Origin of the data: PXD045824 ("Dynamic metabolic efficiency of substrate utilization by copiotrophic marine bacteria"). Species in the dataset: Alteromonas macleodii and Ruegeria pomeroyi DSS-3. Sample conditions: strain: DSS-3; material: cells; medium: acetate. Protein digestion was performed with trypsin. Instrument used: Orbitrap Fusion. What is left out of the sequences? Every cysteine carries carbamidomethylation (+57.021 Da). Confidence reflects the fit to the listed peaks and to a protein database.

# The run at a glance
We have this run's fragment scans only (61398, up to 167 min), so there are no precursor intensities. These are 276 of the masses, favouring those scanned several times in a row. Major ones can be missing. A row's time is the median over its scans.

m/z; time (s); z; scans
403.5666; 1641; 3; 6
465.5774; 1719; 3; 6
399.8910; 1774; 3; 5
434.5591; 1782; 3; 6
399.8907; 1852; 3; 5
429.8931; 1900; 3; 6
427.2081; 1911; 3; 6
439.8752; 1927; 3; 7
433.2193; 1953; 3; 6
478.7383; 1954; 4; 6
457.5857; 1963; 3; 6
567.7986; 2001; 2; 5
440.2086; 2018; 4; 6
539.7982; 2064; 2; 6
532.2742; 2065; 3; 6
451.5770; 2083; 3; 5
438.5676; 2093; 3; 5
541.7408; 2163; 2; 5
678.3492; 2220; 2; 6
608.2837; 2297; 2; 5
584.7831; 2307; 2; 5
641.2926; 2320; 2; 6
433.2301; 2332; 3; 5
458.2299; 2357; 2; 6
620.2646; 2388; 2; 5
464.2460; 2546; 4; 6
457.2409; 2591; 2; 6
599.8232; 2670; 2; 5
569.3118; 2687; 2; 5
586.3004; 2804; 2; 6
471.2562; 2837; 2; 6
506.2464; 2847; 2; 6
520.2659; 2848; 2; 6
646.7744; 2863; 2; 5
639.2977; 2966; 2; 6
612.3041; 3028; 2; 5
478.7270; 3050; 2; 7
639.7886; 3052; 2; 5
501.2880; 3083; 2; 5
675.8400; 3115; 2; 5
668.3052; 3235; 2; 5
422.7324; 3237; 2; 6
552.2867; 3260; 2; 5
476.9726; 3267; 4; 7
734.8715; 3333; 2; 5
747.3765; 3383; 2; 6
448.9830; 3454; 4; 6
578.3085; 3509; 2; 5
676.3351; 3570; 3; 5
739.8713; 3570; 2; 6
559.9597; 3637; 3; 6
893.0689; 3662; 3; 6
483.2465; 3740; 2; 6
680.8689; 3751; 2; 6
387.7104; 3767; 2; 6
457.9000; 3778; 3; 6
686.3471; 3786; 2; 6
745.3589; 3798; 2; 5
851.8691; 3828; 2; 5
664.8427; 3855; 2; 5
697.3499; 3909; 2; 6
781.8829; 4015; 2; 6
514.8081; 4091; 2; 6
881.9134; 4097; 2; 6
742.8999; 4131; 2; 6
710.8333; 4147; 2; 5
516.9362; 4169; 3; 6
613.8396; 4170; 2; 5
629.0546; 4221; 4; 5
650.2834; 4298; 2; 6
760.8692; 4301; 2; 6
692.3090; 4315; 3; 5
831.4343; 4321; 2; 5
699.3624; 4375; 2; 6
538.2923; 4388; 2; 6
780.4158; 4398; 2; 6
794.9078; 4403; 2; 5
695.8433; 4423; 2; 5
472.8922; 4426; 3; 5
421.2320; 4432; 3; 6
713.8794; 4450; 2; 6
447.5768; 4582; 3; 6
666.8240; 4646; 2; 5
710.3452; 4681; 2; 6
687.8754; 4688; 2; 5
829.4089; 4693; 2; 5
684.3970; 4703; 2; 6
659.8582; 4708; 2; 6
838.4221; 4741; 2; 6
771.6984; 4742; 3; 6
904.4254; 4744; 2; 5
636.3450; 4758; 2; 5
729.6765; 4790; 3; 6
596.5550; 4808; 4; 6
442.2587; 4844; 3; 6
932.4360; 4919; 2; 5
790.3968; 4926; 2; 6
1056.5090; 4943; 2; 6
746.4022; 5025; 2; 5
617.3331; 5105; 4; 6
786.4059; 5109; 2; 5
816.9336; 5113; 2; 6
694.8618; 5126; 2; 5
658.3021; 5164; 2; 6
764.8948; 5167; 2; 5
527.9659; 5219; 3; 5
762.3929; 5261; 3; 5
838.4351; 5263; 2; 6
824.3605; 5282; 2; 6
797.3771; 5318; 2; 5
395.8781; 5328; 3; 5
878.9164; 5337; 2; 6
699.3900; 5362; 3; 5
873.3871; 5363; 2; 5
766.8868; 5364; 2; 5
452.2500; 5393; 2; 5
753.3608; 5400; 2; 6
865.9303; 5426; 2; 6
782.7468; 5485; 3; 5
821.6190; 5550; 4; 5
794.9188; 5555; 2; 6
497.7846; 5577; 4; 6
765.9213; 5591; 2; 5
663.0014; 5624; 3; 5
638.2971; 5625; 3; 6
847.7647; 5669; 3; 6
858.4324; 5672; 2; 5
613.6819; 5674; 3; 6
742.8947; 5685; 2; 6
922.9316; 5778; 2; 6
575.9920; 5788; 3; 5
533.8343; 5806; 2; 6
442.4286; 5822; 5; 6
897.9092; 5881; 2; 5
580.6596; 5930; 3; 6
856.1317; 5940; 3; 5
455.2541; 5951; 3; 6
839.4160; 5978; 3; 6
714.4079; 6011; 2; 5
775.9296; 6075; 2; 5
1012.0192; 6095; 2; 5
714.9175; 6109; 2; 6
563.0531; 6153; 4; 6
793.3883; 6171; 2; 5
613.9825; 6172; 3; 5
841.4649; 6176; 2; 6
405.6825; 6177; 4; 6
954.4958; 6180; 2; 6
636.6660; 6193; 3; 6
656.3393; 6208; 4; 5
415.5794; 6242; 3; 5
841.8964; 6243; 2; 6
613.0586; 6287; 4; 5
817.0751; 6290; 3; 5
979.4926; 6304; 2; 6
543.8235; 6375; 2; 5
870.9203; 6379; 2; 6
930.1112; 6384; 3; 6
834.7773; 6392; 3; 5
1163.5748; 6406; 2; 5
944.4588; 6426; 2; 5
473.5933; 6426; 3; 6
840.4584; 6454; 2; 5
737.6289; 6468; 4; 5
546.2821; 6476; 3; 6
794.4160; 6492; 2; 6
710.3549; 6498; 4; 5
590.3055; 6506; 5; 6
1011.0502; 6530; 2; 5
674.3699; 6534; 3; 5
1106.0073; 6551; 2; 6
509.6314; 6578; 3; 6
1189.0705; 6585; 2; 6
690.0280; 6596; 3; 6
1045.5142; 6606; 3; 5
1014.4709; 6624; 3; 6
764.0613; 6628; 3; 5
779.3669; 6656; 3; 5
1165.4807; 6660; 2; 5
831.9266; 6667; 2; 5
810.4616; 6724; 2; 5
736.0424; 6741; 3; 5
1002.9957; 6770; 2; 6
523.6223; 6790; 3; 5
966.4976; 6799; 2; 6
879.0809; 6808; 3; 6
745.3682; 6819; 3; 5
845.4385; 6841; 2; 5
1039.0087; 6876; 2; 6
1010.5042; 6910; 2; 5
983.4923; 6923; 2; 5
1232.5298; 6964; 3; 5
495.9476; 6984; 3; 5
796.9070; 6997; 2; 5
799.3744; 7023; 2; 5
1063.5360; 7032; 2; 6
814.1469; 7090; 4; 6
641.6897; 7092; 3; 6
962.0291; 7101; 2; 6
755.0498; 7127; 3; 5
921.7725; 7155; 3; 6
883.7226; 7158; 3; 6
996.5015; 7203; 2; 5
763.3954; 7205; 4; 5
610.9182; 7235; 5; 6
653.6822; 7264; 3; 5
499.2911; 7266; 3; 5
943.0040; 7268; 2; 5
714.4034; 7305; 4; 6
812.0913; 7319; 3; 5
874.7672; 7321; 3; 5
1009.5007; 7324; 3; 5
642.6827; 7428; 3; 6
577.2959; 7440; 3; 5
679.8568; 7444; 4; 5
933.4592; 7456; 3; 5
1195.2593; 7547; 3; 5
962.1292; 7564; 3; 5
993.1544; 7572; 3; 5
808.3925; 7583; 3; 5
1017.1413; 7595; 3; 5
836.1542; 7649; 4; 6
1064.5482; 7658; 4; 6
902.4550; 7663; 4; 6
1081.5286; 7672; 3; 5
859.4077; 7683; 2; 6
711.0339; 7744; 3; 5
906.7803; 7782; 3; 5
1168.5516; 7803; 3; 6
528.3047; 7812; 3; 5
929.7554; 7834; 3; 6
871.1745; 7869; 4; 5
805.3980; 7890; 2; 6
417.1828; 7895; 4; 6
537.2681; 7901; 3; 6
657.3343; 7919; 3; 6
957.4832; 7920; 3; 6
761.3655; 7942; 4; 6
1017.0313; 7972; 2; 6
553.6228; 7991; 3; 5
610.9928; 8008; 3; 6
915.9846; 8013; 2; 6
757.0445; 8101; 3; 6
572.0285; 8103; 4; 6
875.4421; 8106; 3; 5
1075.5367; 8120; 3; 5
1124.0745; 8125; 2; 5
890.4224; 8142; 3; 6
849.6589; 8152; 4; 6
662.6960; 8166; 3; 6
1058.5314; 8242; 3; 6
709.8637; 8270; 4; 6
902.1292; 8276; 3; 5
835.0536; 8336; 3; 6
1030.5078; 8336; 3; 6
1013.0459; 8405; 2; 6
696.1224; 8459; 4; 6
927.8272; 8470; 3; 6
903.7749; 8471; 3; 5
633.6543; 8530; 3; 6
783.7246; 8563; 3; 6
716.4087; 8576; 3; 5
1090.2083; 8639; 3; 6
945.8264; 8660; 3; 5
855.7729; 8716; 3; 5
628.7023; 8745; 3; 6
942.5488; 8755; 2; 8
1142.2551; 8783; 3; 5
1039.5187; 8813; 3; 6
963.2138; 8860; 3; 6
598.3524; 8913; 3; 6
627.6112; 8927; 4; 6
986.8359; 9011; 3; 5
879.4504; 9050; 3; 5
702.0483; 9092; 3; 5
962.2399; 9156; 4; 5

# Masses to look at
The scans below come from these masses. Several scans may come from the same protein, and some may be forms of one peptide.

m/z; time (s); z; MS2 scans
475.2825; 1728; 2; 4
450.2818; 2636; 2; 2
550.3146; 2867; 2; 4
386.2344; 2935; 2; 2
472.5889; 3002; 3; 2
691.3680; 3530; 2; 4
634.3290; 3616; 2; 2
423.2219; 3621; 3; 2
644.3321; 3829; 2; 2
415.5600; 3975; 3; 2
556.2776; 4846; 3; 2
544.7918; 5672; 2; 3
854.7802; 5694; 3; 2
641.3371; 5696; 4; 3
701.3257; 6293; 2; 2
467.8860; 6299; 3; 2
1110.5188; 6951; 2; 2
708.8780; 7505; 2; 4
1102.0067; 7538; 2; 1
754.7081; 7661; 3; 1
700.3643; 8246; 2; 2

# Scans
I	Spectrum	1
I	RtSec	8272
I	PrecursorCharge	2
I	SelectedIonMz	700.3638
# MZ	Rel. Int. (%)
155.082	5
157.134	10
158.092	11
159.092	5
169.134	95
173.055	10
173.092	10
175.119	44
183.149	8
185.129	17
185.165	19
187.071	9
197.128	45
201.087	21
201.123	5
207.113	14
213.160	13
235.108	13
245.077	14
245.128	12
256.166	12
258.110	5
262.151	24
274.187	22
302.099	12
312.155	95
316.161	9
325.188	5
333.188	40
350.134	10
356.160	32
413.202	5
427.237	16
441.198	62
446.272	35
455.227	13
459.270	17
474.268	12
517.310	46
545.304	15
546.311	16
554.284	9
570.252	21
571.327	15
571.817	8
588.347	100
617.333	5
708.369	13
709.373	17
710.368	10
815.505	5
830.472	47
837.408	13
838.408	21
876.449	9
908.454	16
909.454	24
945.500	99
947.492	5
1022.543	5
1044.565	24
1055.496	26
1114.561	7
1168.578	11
Peptide: [Gln->pyro-Glu]-QFPVDEIAALASR [high, 99%]
Source protein: Aspartate-semialdehyde dehydrogenase (asd, Q5LM52)
Fragment matches: 588.35 y6 | 945.50 y9 | 312.16 int PVD | 169.13 int PV-CO | 441.20 int PVDE | 830.47 y8 | 517.31 y5 | 197.13 int PV | 175.12 y1 | 333.19 y3 | 446.27 y4 | 356.16 b3 | 262.15 y2 | 1044.57 y10 | 570.25 b5 | 185.13 int IA | 245.08 int DE | 455.23 b4 | 256.17 int IAA | 245.13 int FP | 158.09 y1-NH3 | 157.13 int IA-CO | 554.28 int PVDEI | 316.16 y3-NH3

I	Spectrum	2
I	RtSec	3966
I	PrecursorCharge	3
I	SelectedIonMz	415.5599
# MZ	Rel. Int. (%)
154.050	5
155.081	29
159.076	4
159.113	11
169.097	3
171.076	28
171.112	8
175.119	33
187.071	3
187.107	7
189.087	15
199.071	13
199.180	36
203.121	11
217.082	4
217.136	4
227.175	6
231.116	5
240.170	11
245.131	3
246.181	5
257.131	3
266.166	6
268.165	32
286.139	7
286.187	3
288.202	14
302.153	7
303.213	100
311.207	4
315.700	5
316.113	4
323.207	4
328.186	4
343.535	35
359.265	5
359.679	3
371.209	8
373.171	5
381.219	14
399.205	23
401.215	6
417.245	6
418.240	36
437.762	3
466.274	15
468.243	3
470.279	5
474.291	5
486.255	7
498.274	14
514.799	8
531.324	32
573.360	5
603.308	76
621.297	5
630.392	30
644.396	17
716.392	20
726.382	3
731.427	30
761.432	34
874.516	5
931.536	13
Peptide: ESPGIMVIDKR [high, 99%]
Source protein: Aspartate-semialdehyde dehydrogenase (asd, Q5LM52)
Fragment matches: 303.21 y2 | 418.24 y3 | 343.54 y9+++ | 761.43 y6 | 175.12 y1 | 268.17 int PGI | 531.32 y4 | 630.39 y5 | 155.08 int PG | 399.21 int PGIM | 466.27 y8++ | 189.09 a2 | 381.22 y6++ | 498.27 int PGIMV | 199.07 b2-H2O | 931.54 y8 | 203.12 int MV-CO | 514.80 y9++ | 171.11 int GI | 302.15 int GIM | 286.14 a3 | 401.22 y3-NH3 | 266.17 y4++ | 231.12 int MV | 315.70 y5++ | 874.52 y7 | 217.08 b2 | 328.19 int VID | 217.14 int IM-CO | 437.76 y7++ | 245.13 int IM | 286.19 y2-NH3
Looks chimeric with: VSAVDLVK (2+, m/z 415.75): 187.11 b2 | 246.18 y2 | 359.27 y3 | 474.29 y4 | 573.36 y5 | 644.40 y6 | 731.43 y7

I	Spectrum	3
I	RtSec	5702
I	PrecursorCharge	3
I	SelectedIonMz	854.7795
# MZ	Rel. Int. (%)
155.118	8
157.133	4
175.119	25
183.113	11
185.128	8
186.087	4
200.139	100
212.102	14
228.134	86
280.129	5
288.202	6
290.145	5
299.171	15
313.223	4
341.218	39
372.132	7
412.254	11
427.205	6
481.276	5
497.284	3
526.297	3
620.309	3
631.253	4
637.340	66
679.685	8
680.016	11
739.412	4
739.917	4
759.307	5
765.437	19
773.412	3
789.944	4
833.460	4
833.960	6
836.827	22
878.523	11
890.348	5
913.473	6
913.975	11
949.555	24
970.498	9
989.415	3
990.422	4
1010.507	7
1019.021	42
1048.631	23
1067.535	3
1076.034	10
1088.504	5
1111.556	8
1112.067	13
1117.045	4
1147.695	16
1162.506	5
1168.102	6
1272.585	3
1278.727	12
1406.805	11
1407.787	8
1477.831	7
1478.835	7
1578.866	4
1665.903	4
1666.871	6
Peptide: NIIANPNCSTAQMVVALKPLHDR [high, 99%]
Source protein: Aspartate-semialdehyde dehydrogenase (asd, Q5LM52)
Fragment matches: 200.14 a2 | 228.13 b2 | 637.34 y5 | 1019.02 y18++ | 341.22 b3 | 175.12 y1 | 949.56 y8 | 1048.63 y9 | 765.44 y6 | 1147.70 y10 | 299.17 int IAN | 212.10 int NP | 1112.07 y20++ isotope | 1278.73 y11 | 412.25 b4 | 913.98 y16++ isotope | 1406.81 y12 | 878.52 y7 | 1076.03 y19++ | 970.50 y17++ | 1111.56 y20++ | 185.13 int IA | 372.13 int PNC | 1010.51 y18-NH3++ | 1478.84 y13 isotope | 1477.83 y13 | 833.96 y15++ isotope | 913.47 y16++ | 1168.10 y21++ | 427.21 y3 | 290.15 y2 | 789.94 y14++ | 1665.90 y15 | 739.92 y13++ isotope | 1578.87 y14 | 157.13 int IA-CO | 186.09 int AN | 313.22 a3 | 631.25 int PNCSTA | 739.41 y13++ | 833.46 y15++ | 620.31 y5-NH3 | 526.30 b5 | 1067.54 y19-NH3++

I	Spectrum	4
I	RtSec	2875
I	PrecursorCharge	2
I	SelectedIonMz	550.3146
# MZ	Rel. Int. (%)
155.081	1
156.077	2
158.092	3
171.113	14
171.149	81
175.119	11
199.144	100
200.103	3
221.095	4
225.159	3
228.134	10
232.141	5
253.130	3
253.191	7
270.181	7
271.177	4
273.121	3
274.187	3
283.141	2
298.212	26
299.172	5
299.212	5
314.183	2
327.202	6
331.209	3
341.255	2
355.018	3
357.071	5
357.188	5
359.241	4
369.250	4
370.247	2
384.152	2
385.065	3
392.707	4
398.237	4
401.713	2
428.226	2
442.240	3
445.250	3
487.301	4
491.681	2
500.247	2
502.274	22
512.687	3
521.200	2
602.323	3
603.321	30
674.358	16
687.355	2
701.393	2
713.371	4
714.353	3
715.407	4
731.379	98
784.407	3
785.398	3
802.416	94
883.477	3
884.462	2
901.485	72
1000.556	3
Peptide: VVVAGATGNVGR [high, 99%]
Source protein: Aspartate-semialdehyde dehydrogenase (asd, Q5LM52)
Fragment matches: 199.14 b2 | 731.38 y8 | 802.42 y9 | 171.15 a2 | 901.49 y10 | 603.32 y6 | 298.21 b3 | 502.27 y5 | 674.36 y7 | 171.11 int VA | 175.12 y1 | 228.13 int VAG | 270.18 int VVA | 327.20 int VVAG | 299.17 int VAGA | 357.19 y8-H2O++ | 232.14 y2 | 713.37 y8-H2O | 392.71 y9-H2O++ | 369.25 b4 | 714.35 y8-NH3 | 331.21 y3 | 785.40 y9-NH3 | 273.12 int TGN | 445.25 y4 | 784.41 y9-H2O | 200.10 int AGA | 883.48 y10-H2O | 1000.56 y11 | 158.09 y1-NH3 | 442.24 y10-H2O++ | 341.26 a4 | 428.23 y4-NH3 | 884.46 y10-NH3 | 314.18 y3-NH3 | 401.71 y9++

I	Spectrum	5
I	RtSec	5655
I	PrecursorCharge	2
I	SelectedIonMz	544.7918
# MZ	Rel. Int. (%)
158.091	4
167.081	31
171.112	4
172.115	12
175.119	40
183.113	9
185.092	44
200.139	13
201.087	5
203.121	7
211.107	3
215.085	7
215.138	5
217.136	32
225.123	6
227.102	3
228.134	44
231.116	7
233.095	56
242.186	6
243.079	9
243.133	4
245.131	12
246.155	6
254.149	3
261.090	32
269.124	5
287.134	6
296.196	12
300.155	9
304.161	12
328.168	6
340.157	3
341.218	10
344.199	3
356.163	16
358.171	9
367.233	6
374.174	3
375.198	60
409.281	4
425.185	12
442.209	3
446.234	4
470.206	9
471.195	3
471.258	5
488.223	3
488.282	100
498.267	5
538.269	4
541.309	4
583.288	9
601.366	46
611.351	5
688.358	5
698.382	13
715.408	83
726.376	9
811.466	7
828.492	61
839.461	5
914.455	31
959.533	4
Peptide: EMLNILAER [high, 99%]
Source protein: Aspartate-semialdehyde dehydrogenase (asd, Q5LM52)
Fragment matches: 488.28 y4 | 715.41 y6 | 828.49 y7 | 375.20 y3 | 233.10 a2 | 601.37 y5 | 228.13 int LN | 175.12 y1 | 217.14 int ML-CO | 261.09 b2 | 914.46 b8 | 356.16 b3-H2O | 200.14 int LN-CO | 698.38 y6-NH3 | 304.16 y2 | 245.13 int ML | 341.22 int LNI | 583.29 b5-H2O | 243.08 b2-H2O | 470.21 b4-H2O | 358.17 y3-NH3 | 811.47 y7-NH3 | 287.13 y2-NH3 | 471.26 y4-NH3 | 201.09 int AE | 158.09 y1-NH3 | 959.53 y8 | 471.20 b4-NH3 | 374.17 b3

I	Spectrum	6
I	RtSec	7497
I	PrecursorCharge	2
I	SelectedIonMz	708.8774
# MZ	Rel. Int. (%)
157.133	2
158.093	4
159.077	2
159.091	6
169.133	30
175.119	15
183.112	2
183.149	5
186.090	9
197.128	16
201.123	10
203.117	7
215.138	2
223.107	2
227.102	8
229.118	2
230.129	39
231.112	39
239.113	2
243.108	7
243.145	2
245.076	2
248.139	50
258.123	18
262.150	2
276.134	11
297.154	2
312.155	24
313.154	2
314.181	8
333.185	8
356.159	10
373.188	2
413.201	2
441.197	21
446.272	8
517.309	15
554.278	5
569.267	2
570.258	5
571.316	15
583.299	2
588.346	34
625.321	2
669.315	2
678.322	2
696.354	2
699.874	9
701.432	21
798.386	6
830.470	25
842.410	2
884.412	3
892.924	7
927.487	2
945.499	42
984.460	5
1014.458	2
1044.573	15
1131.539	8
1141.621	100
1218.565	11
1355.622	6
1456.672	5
Relative to scan 1, this peptide measures about 17.03 Da heavier. Recurring here: that scan's y2, y3, y4, y5, y6, y8, y9 and y10. Moved by the same mass: scan 1's b3 to 373.19.
Peptide: QFPVDEIAALASR [high, 99%]
Source protein: Aspartate-semialdehyde dehydrogenase (asd, Q5LM52)
Fragment matches: 1141.62 y11 | 248.14 a2 | 945.50 y9 | 588.35 y6 | 169.13 int PV-CO | 830.47 y8 | 312.16 int PVD | 701.43 y7 | 441.20 int PVDE | 258.12 b2-H2O | 197.13 int PV | 571.32 y11++ | 517.31 y5 | 1044.57 y10 | 175.12 y1 | 276.13 b2 | 356.16 b3-NH3 | 699.87 precursor-H2O++ | 446.27 y4 | 333.19 y3 | 554.28 int PVDEI | 570.26 b5-NH3 | 158.09 y1-NH3 | 569.27 b5-H2O | 927.49 y9-H2O | 262.15 y2 | 159.08 int AS | 625.32 int PVDEIA | 245.08 int DE | 373.19 b3

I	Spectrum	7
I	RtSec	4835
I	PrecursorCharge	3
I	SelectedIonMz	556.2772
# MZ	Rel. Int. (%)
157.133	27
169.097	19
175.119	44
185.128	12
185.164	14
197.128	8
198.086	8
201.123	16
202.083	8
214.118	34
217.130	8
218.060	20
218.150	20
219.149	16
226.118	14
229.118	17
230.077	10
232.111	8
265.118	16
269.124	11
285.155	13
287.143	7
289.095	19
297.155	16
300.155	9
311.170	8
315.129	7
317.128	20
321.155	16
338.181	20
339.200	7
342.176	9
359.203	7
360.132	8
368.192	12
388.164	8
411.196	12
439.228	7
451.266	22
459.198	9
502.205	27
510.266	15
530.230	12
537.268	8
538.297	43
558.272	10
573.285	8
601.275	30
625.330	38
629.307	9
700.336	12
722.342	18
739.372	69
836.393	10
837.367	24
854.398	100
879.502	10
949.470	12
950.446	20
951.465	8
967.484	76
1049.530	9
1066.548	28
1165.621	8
Peptide: AAAAGCVVIDNSSLYR [high, 99%]
Source protein: Aspartate-semialdehyde dehydrogenase (asd, Q5LM52)
Fragment matches: 854.40 y7 | 967.48 y8 | 739.37 y6 | 175.12 y1 | 538.30 y4 | 625.33 y5 | 214.12 b3 | 601.28 b7 | 1066.55 y9 | 502.21 b6 | 837.37 y7-NH3 | 451.27 y3 | 317.13 int GCV | 218.06 int GC | 338.18 y2 | 289.10 int AGC | 722.34 y6-NH3 | 229.12 int ID | 201.12 int SL | 321.16 y2-NH3 | 285.16 b4 | 949.47 y8-H2O | 230.08 int DN | 836.39 y7-H2O | 342.18 b5 | 1049.53 y9-NH3 | 202.08 int NS | 360.13 int AAGC | 1165.62 y10 | 388.16 int AGCV

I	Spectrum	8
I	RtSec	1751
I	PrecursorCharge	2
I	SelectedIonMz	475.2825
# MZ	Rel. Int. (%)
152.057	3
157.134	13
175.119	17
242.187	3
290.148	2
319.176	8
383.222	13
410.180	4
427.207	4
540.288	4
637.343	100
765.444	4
Against scan 3, the neutral mass is about 1612.77 Da lighter. Shared peaks include that scan's y1, y2, y3, y5 and y6.
Peptide: ALKPLHDR [high, 99%]
Source protein: Aspartate-semialdehyde dehydrogenase (asd, Q5LM52)
Fragment matches: 637.34 y5 | 175.12 y1 | 157.13 a2 | 383.22 y6++ | 319.18 y5++ | 427.21 y3 | 410.18 y3-NH3 | 540.29 y4 | 765.44 y6 | 242.19 int LK | 290.15 y2

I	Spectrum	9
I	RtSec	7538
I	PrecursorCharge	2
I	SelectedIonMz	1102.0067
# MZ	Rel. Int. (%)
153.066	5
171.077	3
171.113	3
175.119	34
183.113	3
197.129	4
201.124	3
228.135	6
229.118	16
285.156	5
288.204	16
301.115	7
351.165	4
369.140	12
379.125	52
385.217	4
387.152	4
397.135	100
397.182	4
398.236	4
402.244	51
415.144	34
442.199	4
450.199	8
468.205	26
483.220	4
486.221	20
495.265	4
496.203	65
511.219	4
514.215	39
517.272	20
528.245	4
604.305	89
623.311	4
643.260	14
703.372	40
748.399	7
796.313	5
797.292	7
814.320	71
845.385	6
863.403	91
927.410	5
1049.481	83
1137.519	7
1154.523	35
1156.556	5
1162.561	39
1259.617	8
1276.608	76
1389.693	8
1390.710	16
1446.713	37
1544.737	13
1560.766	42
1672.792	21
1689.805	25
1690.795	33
Peptide: [Gln->pyro-Glu]-QDSTVENGLNLWCVSDNLR [high, 99%]
Source protein: Aspartate-semialdehyde dehydrogenase (asd, Q5LM52)
Fragment matches: 397.14 b4-H2O | 863.40 y7 | 604.31 y5 | 1049.48 y8 | 1276.61 y10 | 814.32 b8 | 496.20 b5-H2O | 402.24 y3 | 1560.77 y13 | 703.37 y6 | 1162.56 y9 | 514.22 b5 | 1446.71 y12 | 1154.52 b11 | 415.14 b4 | 175.12 y1 | 1690.80 y14 isotope | 1689.81 y14 | 486.22 a5 | 517.27 y4 | 288.20 y2 | 229.12 int VE | 643.26 b6 | 1389.69 y11 | 797.29 b8-NH3 | 301.12 int ENG | 228.14 int LN | 845.39 y7-H2O | 285.16 int NGL | 927.41 b9 | 796.31 b8-H2O | 387.15 a4 | 385.22 y3-NH3 | 201.12 int TV | 183.11 int TV-H2O | 171.11 int GL

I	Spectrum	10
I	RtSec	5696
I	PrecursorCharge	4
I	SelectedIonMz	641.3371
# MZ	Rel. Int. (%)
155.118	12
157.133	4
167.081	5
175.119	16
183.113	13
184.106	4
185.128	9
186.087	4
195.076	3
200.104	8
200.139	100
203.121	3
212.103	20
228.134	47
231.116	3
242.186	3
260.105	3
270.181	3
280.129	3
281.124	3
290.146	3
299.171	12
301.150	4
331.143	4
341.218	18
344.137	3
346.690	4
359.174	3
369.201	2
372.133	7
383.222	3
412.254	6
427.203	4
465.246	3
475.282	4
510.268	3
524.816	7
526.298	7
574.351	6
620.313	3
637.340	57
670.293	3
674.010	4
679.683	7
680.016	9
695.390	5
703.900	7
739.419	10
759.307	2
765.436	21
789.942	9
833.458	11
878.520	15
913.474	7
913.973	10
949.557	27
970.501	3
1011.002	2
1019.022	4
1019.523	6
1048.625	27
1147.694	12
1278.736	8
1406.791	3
Same neutral mass as scan 3, at another charge and at about the same time. The peaks in common include that scan's y11, y12, y13++, y14++, y15++, y16++, y17++ and y18++.
Peptide: NIIANPNCSTAQMVVALKPLHDR [high, 99%]
Source protein: Aspartate-semialdehyde dehydrogenase (asd, Q5LM52)
Fragment matches: 200.14 a2 | 637.34 y5 | 228.13 b2 | 949.56 y8 | 1048.63 y9 | 765.44 y6 | 212.10 int NP | 341.22 b3 | 175.12 y1 | 878.52 y7 | 299.17 int IAN | 1147.69 y10 | 833.46 y15++ | 739.42 y13++ | 913.97 y16++ isotope | 680.02 y18+++ isotope | 789.94 y14++ | 185.13 int IA | 1278.74 y11 | 200.10 int AQ | 913.47 y16++ | 703.90 y12++ | 372.13 int PNC | 679.68 y18+++ | 524.82 y9++ | 526.30 b5 | 412.25 b4 | 1019.52 y18++ isotope | 574.35 y10++ | 695.39 y12-NH3++ | 157.13 int IA-CO | 427.20 y3 | 184.11 int NP-CO | 331.14 int AQM | 1019.02 y18++ | 186.09 int AN | 475.28 y8++ | 301.15 int TAQ | 242.19 int LK | 290.15 y2 | 1406.79 y12 | 231.12 int MV | 203.12 int MV-CO | 970.50 y17++ | 359.17 int QMV | 620.31 y5-NH3 | 383.22 y6++ | 260.11 int QM | 270.18 int VVA

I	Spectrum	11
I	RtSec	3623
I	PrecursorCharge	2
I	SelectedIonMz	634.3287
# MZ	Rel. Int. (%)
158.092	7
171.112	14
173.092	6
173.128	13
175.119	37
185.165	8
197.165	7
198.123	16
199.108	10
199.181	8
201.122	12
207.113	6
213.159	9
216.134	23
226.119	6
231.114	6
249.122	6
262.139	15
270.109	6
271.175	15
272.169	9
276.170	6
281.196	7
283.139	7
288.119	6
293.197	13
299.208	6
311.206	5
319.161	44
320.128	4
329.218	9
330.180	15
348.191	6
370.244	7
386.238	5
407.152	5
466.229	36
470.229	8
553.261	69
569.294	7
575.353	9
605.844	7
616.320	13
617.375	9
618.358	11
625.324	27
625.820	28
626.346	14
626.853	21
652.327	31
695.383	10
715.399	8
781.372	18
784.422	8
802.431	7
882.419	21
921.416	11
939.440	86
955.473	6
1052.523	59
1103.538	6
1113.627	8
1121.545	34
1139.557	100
Peptide: KSLGTEVSFGDK [high, 99%]
Source protein: Aspartate-semialdehyde dehydrogenase (asd, Q5LM52)
Fragment matches: 1139.56 y11 | 939.44 y9 | 553.26 y5 | 1052.52 y10 | 319.16 y3 | 466.23 y4 | 1121.55 b11 | 652.33 y6 | 625.82 precursor-NH3++ | 625.32 precursor-H2O++ | 216.13 b2 | 882.42 y8 | 781.37 y7 | 198.12 b2-H2O | 262.14 y2 | 171.11 int LG | 173.13 int SL-CO | 201.12 int SL | 199.11 b2-NH3 | 329.22 b3 | 715.40 b7 | 470.23 y9++ | 784.42 b8-H2O | 802.43 b8 | 288.12 int GTE | 270.11 int GTE-H2O | 1103.54 b11-H2O | 311.21 b3-H2O | 386.24 b4 | 407.15 int SFGD

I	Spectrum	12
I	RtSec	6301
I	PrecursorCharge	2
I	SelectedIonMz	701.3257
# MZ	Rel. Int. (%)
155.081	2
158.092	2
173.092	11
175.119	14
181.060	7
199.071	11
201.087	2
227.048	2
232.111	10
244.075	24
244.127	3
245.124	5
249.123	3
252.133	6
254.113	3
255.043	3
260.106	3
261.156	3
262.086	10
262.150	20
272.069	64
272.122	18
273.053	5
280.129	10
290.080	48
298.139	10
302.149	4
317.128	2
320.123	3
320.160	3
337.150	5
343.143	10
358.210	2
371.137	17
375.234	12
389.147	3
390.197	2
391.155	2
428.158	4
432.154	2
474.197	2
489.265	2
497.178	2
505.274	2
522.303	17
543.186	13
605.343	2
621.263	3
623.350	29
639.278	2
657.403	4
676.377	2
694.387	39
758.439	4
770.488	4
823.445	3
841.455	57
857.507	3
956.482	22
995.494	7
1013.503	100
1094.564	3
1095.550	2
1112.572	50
Peptide: ECVGDFATFISR [high, 99%]
Source protein: Aspartate-semialdehyde dehydrogenase (asd, Q5LM52)
Fragment matches: 1013.50 y9 | 272.07 b2-H2O | 841.46 y7 | 1112.57 y10 | 290.08 b2 | 694.39 y6 | 623.35 y5 | 956.48 y8 | 262.15 y2 | 272.12 int VGD | 522.30 y4 | 371.14 b3-H2O | 175.12 y1 | 543.19 b5-H2O | 375.23 y3 | 173.09 int AT | 232.11 int CV-CO | 262.09 a2 | 995.49 y9-H2O | 245.12 y2-NH3 | 428.16 b4-H2O | 302.15 int FAT-H2O | 389.15 b3 | 320.16 int FAT | 320.12 int GDF | 249.12 int TF | 823.45 y7-H2O | 260.11 int CV | 1094.56 y10-H2O | 158.09 y1-NH3 | 358.21 y3-NH3 | 432.15 int CVGD | 676.38 y6-H2O | 505.27 y4-NH3 | 155.08 int AT-H2O | 605.34 y5-H2O | 317.13 int CVG | 1095.55 y10-NH3

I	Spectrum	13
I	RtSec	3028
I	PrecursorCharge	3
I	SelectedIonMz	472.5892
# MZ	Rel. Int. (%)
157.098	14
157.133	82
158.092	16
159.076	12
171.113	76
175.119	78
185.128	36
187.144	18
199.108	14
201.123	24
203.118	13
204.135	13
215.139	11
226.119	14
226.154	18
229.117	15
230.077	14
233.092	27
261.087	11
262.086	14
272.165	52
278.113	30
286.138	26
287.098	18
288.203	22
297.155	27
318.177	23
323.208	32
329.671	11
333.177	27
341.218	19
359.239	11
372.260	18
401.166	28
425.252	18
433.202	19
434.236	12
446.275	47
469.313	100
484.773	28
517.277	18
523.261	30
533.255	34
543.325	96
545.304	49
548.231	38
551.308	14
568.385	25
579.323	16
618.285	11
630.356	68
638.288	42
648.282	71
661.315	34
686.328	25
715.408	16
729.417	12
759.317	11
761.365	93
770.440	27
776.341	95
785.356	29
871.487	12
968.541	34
Peptide: AVYNPTSDVPPKK [high, 99%]
Source protein: Aspartate-semialdehyde dehydrogenase (asd, Q5LM52)
Fragment matches: 469.31 y4 | 171.11 b2 | 968.54 y9 | 484.77 y9++ | 770.44 y7 | 568.39 y5 | 372.26 y3 | 871.49 y8
Looks chimeric with: TCKPGAAVSPSALR (3+, m/z 472.25): 175.12 y1 | 262.09 b2 | 288.20 y2 | 359.24 y3 | 446.28 y4 | 543.33 y5 | 630.36 y6 | 686.33 b7

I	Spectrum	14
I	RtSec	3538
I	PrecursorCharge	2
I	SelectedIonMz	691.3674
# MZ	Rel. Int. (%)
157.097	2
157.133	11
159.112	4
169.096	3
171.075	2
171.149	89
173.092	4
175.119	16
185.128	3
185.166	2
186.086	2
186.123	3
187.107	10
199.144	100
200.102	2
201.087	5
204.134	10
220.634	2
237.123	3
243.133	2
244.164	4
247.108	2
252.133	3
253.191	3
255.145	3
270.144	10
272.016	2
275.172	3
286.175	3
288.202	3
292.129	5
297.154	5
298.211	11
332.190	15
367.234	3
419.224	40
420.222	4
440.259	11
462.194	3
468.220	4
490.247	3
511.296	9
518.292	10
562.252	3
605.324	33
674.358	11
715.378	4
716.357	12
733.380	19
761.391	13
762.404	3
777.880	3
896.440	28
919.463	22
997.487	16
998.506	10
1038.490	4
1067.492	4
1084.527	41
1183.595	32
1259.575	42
Peptide: VVVSTYQSVSGAGK [high, 99%]
Source protein: Aspartate-semialdehyde dehydrogenase (asd, Q5LM52)
Fragment matches: 199.14 b2 | 171.15 a2 | 1084.53 y11 | 419.22 y5 | 605.32 y7 | 1183.60 y12 | 896.44 y9 | 733.38 y8 | 997.49 y10 | 332.19 y4 | 716.36 y8-NH3 | 298.21 b3 | 204.13 y2 | 187.11 y2-NH3 | 518.29 y6 | 292.13 int YQ | 1067.49 y11-NH3 | 715.38 y8-H2O | 186.12 y2-H2O | 490.25 y10-H2O++ | 367.23 b4-H2O | 275.17 y3 | 286.18 int VVS | 186.09 int GAG

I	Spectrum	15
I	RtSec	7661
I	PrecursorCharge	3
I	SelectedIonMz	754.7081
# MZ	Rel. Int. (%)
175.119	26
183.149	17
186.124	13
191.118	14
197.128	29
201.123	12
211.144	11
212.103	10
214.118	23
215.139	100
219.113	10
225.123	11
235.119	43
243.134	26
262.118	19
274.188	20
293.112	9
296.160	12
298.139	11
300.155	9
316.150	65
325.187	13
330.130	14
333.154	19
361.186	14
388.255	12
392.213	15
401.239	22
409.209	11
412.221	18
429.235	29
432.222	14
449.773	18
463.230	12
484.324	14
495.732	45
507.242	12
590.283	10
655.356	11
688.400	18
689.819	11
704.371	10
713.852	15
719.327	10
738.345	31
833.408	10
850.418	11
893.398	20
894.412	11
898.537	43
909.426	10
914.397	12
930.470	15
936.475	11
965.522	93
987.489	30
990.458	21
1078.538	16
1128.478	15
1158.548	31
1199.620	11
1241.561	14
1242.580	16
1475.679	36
Peptide: EIAFNVIPHIDVFMEDGSTK [fairly high, 90%]
Source protein: Aspartate-semialdehyde dehydrogenase (asd, Q5LM52)
Fragment matches: 215.14 a2 | 1475.68 y13 | 738.35 y13++ | 243.13 b2 | 333.15 int AFN | 1128.48 y10 | 392.21 y4 | 432.22 int AFNV | 1241.56 y11 | 361.19 int FNV | 463.23 int PHID | 296.16 b3-H2O | 507.24 y5 | 914.40 y8 | 225.12 b2-H2O | 689.82 y12++
Looks chimeric with: ELTTYELLVDDAPLNSVIQK (3+, m/z 754.40): 388.26 y3 | 688.40 y6 | 850.42 b7 | 898.54 y8 | 1199.62 y11

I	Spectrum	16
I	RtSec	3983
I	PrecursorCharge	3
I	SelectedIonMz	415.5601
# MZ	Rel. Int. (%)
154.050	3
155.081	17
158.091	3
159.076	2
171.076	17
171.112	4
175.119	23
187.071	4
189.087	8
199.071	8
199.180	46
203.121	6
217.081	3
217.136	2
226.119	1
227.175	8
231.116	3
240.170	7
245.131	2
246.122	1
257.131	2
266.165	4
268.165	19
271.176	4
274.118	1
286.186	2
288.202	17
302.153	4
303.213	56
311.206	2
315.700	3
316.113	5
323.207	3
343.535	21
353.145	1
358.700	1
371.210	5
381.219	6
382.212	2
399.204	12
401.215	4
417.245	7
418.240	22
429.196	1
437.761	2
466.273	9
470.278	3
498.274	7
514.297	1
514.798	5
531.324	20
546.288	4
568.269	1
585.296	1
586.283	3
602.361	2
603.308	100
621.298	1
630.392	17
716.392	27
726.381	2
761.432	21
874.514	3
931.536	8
Same precursor as scan 2 and at about the same time. The peaks in common include scan 2's y6, y6++, y7, y7++, y8, y8++, y9++ and y9+++.
Peptide: ESPGIMVIDKR [high, 99%]
Source protein: Aspartate-semialdehyde dehydrogenase (asd, Q5LM52)
Fragment matches: 303.21 y2 | 175.12 y1 | 418.24 y3 | 761.43 y6 | 343.54 y9+++ | 531.32 y4 | 268.17 int PGI | 630.39 y5 | 399.20 int PGIM | 466.27 y8++ | 189.09 a2 | 931.54 y8 | 199.07 b2-H2O | 498.27 int PGIMV | 381.22 y6++ | 514.80 y9++ | 302.15 int GIM | 401.22 y3-NH3 | 266.17 y4++ | 158.09 y1-NH3 | 217.08 b2 | 874.51 y7 | 315.70 y5++ | 286.19 y2-NH3 | 437.76 y7++ | 353.15 b4-H2O | 514.30 y4-NH3

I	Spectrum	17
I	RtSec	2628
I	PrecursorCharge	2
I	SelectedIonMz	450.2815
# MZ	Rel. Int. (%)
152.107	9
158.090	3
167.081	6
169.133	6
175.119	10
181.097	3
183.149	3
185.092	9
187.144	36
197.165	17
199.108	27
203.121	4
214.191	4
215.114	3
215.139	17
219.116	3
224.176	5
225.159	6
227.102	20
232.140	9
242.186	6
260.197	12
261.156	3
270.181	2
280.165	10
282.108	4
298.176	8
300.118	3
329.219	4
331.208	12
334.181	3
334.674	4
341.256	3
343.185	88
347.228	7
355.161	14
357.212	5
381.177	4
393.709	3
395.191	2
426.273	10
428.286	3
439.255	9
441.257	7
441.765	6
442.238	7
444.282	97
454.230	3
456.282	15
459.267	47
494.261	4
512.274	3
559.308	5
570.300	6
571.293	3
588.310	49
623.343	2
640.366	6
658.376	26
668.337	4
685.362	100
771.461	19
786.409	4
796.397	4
Peptide: KIVDPSIK [high, 99%]
Source protein: Aspartate-semialdehyde dehydrogenase (asd, Q5LM52)
Fragment matches: 444.28 y4 | 658.38 y6 | 771.46 y7 | 456.28 b4 | 260.20 y2 | 280.17 int PSI-H2O | 426.27 y4-H2O | 439.26 b4-NH3 | 298.18 int PSI | 347.23 y3 | 225.16 b2-NH3 | 441.77 precursor-NH3++ | 242.19 b2 | 640.37 b6 | 559.31 y5 | 224.18 b2-H2O | 214.19 a2 | 282.11 int DPS-H2O | 329.22 y3-H2O | 428.29 a4 | 300.12 int DPS | 341.26 b3 | 623.34 b6-NH3
Looks chimeric with: LTPEQVGR (2+, m/z 450.25): 175.12 y1 | 215.14 b2 | 232.14 y2 | 331.21 y3 | 459.27 y4 | 588.31 y5 | 685.36 y6 | 786.41 y7

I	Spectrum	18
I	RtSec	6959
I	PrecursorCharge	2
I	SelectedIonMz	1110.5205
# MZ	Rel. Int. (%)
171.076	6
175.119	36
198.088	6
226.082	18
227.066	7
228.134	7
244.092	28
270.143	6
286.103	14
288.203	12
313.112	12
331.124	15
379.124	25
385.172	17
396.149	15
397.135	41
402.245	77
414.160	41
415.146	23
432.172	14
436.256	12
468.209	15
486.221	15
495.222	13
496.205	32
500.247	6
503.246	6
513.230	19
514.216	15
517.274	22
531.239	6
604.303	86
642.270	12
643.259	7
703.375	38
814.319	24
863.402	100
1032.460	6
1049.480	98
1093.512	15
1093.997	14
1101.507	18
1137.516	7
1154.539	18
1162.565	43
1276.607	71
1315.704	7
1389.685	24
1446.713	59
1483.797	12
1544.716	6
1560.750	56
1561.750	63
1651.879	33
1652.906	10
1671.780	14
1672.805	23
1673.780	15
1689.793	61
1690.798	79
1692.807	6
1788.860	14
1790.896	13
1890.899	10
Compared with scan 9, the neutral mass is about 17.03 Da heavier. Recurring here: scan 9's y7, y8, y9, y10, y11, y12, y13 and y14. Moved by the same mass: scan 9's b4 to 432.17, b5 to 531.24.
Peptide: QDSTVENGLNLWCVSDNLR [high, 99%]
Source protein: Aspartate-semialdehyde dehydrogenase (asd, Q5LM52)
Fragment matches: 863.40 y7 | 1049.48 y8 | 604.30 y5 | 1690.80 y14 isotope | 402.25 y3 | 1276.61 y10 | 1561.75 y13 isotope | 1689.79 y14 | 1446.71 y12 | 1560.75 y13 | 1162.57 y9 | 414.16 b4-H2O | 703.38 y6 | 175.12 y1 | 244.09 b2 | 814.32 b8-NH3 | 1389.69 y11 | 415.15 b4-NH3 | 517.27 y4 | 513.23 b5-H2O | 1154.54 b11-NH3 | 226.08 b2-H2O | 1101.51 precursor-H2O++ | 514.22 b5-NH3 | 331.12 b3 | 432.17 b4 | 1671.78 y14-H2O | 1788.86 y15 | 288.20 y2 | 642.27 b6-H2O | 313.11 b3-H2O | 228.13 int LN | 643.26 b6-NH3 | 227.07 b2-NH3 | 503.25 a5 | 500.25 y4-NH3 | 531.24 b5 | 1032.46 y8-NH3

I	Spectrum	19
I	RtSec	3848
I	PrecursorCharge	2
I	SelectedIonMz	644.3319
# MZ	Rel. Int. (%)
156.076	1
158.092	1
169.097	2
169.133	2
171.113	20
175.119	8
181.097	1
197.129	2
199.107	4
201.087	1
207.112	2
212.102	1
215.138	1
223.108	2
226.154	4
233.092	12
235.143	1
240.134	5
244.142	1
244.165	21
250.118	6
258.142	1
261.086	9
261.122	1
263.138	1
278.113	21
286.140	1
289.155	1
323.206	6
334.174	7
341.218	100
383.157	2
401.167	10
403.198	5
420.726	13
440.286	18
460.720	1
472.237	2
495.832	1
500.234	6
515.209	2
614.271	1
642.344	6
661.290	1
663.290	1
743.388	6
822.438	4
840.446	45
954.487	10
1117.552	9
Relative to scan 13, the neutral mass is about 128.10 Da lighter. The peaks in common include that scan's b2. Shifted by that mass: that scan's y3 to 244.17 (y2 here), y4 to 341.22 (y3 here), y5 to 440.29 (y4 here), y7 to 642.34 (y6 here), y8 to 743.39 (y7 here).
Peptide: AVYNPTSDVPPK [high, 99%]
Source protein: Aspartate-semialdehyde dehydrogenase (asd, Q5LM52)
Fragment matches: 341.22 y3 | 840.45 y8 | 278.11 int YN | 244.17 y2 | 171.11 b2 | 440.29 y4 | 420.73 y8++ | 954.49 y9 | 401.17 int PTSD | 1117.55 y10 | 334.17 b3 | 250.12 int YN-CO | 642.34 y6 | 743.39 y7 | 323.21 y3-H2O | 500.23 int PTSDV | 822.44 y8-H2O | 199.11 int PT | 226.15 y2-H2O | 197.13 int VP | 169.13 int VP-CO | 235.14 int VY-CO | 212.10 int NP | 263.14 int VY | 181.10 int PT-H2O | 286.14 int PTS

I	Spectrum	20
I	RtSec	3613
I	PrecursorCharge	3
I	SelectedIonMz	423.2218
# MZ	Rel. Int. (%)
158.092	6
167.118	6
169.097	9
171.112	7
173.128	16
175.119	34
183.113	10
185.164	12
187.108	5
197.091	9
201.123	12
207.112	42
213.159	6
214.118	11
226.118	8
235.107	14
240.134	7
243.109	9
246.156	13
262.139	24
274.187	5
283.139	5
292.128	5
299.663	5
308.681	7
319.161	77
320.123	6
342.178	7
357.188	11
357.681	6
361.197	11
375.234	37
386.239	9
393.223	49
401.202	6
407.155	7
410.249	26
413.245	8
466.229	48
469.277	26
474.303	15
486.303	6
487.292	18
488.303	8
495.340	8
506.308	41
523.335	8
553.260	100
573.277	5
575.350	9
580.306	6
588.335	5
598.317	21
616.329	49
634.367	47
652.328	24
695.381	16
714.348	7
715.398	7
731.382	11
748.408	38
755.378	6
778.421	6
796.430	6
The same neutral mass as scan 11, at another charge and at about the same time. The peaks in common include that scan's b4, b7, y2, y3, y4, y5 and y6.
Peptide: KSLGTEVSFGDK [high, 99%]
Source protein: Aspartate-semialdehyde dehydrogenase (asd, Q5LM52)
Fragment matches: 553.26 y5 | 319.16 y3 | 616.33 b6 | 466.23 y4 | 469.28 b5-H2O | 262.14 y2 | 652.33 y6 | 598.32 b6-H2O | 386.24 b4 | 715.40 b7 | 407.16 int SFGD | 320.12 int FGD | 401.20 int LGTE | 292.13 int SFG | 588.34 a6 | 299.66 b6-H2O++

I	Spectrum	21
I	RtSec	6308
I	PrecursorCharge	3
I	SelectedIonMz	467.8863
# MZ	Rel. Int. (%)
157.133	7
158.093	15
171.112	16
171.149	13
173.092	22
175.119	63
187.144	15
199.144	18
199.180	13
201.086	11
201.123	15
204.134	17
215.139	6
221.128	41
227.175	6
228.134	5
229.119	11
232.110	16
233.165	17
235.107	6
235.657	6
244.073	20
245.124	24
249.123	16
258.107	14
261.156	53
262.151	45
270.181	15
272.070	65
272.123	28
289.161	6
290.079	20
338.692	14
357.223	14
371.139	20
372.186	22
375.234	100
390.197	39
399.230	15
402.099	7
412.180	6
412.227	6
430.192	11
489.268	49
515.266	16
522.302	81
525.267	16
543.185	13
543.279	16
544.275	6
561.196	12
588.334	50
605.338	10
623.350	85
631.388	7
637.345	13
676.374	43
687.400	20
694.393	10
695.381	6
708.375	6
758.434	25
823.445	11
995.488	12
Same neutral mass as scan 12, in a different charge state and at about the same time. Shared peaks include that scan's b2, y1, y2, y3, y4, y5 and y6.
Peptide: ECVGDFATFISR [high, 99%]
Source protein: Aspartate-semialdehyde dehydrogenase (asd, Q5LM52)
Fragment matches: 375.23 y3 | 623.35 y5 | 522.30 y4 | 272.07 b2-H2O | 175.12 y1 | 262.15 y2 | 676.37 y6-H2O | 221.13 int TF-CO | 272.12 int VGD | 245.12 y2-NH3 | 290.08 b2 | 371.14 b3-H2O | 249.12 int TF | 158.09 y1-NH3 | 201.12 int IS | 357.22 y3-H2O | 338.69 y6-H2O++ | 543.19 b5-H2O | 561.20 b5 | 995.49 y9-H2O | 823.45 y7-H2O | 605.34 y5-H2O | 694.39 y6 | 412.23 y7-H2O++
Looks chimeric with: TAAEGLVAVVVEGGK (3+, m/z 467.26): 173.09 b2 | 204.13 y2 | 261.16 y3 | 390.20 y4 | 430.19 b5 | 489.27 y5 | 543.28 b6 | 588.33 y6 | 687.40 y7 | 758.43 y8

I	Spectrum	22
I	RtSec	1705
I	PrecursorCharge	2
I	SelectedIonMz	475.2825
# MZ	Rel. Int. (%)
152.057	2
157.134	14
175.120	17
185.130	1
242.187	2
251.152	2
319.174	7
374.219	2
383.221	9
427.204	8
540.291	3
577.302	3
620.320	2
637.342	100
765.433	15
Same precursor as scan 8. The peaks in common include that scan's y1, y3, y4, y5, y5++, y6 and y6++.
Peptide: ALKPLHDR [high, 99%]
Source protein: Aspartate-semialdehyde dehydrogenase (asd, Q5LM52)
Fragment matches: 637.34 y5 | 175.12 y1 | 765.43 y6 | 157.13 a2 | 383.22 y6++ | 427.20 y3 | 319.17 y5++ | 540.29 y4 | 242.19 int LK | 620.32 y5-NH3 | 374.22 y6-H2O++ | 251.15 int LH | 185.13 b2

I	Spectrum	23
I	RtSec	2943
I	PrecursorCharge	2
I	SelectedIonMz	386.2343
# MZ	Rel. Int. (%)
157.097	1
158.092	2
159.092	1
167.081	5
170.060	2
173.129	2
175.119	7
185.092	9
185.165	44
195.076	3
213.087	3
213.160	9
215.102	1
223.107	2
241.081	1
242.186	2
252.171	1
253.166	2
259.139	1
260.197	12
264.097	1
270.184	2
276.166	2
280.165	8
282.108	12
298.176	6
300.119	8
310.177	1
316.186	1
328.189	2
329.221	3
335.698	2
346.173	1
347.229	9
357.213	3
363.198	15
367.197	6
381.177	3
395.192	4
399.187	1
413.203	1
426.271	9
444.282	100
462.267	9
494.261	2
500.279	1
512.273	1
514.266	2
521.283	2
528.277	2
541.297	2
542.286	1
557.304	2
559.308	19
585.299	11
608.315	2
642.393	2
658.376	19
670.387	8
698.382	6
Relative to scan 17, this peptide measures about 128.09 Da lighter. Shared peaks include that scan's y2, y3, y4, y5 and y6. Moved by the same mass: scan 17's b3 to 213.16 (b2 here), b4 to 328.19 (b3 here), b6 to 512.27 (b5 here).
Peptide: IVDPSIK [high, 99%]
Source protein: Aspartate-semialdehyde dehydrogenase (asd, Q5LM52)
Fragment matches: 444.28 y4 | 185.17 a2 | 658.38 y6 | 559.31 y5 | 282.11 int DPS-H2O | 260.20 y2 | 185.09 int PS | 347.23 y3 | 426.27 y4-H2O | 213.16 b2 | 280.17 int PSI-H2O | 300.12 int DPS | 298.18 int PSI | 167.08 int PS-H2O | 213.09 int DP | 329.22 y3-H2O | 541.30 y5-H2O | 328.19 b3 | 494.26 b5-H2O | 242.19 y2-H2O | 310.18 b3-H2O | 512.27 b5 | 399.19 int VDPS | 157.10 int PS-CO | 542.29 y5-NH3 | 215.10 int VD | 413.20 int DPSI

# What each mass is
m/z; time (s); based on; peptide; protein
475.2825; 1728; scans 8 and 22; ALKPLHDR; asd
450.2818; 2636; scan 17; KIVDPSIK; asd
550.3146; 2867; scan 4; VVVAGATGNVGR; asd
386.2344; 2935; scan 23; IVDPSIK; asd
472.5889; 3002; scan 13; AVYNPTSDVPPKK; asd
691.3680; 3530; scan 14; VVVSTYQSVSGAGK; asd
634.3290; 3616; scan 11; KSLGTEVSFGDK; asd
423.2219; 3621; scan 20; KSLGTEVSFGDK; asd
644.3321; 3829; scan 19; AVYNPTSDVPPK; asd
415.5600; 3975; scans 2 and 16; ESPGIMVIDKR; asd
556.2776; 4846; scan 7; AAAAGCVVIDNSSLYR; asd
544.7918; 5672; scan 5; EMLNILAER; asd
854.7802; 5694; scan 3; NIIANPNCSTAQMVVALKPLHDR; asd
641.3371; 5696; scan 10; NIIANPNCSTAQMVVALKPLHDR; asd
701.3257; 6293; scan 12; ECVGDFATFISR; asd
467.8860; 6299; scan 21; ECVGDFATFISR; asd
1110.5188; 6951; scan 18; QDSTVENGLNLWCVSDNLR; asd
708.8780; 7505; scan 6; QFPVDEIAALASR; asd
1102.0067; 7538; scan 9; [Gln->pyro-Glu]-QDSTVENGLNLWCVSDNLR; asd
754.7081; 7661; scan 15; EIAFNVIPHIDVFMEDGSTK; asd
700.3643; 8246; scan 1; [Gln->pyro-Glu]-QFPVDEIAALASR; asd

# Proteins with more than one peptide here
- Scans 1, 2, 3, 4, 5, 6, 7, 8, 9, 10, 11, 12, 13, 14, 15, 16, 17, 18, 19, 20, 21, 22 and 23: 16 peptides of Aspartate-semialdehyde dehydrogenase (asd, Q5LM52). These scans cover residues 5-50, 84-99, 123-145, 151-164, 176-188, 192-211, 222-229, 266-276, 286-297 and 300-318 of its 340 residues.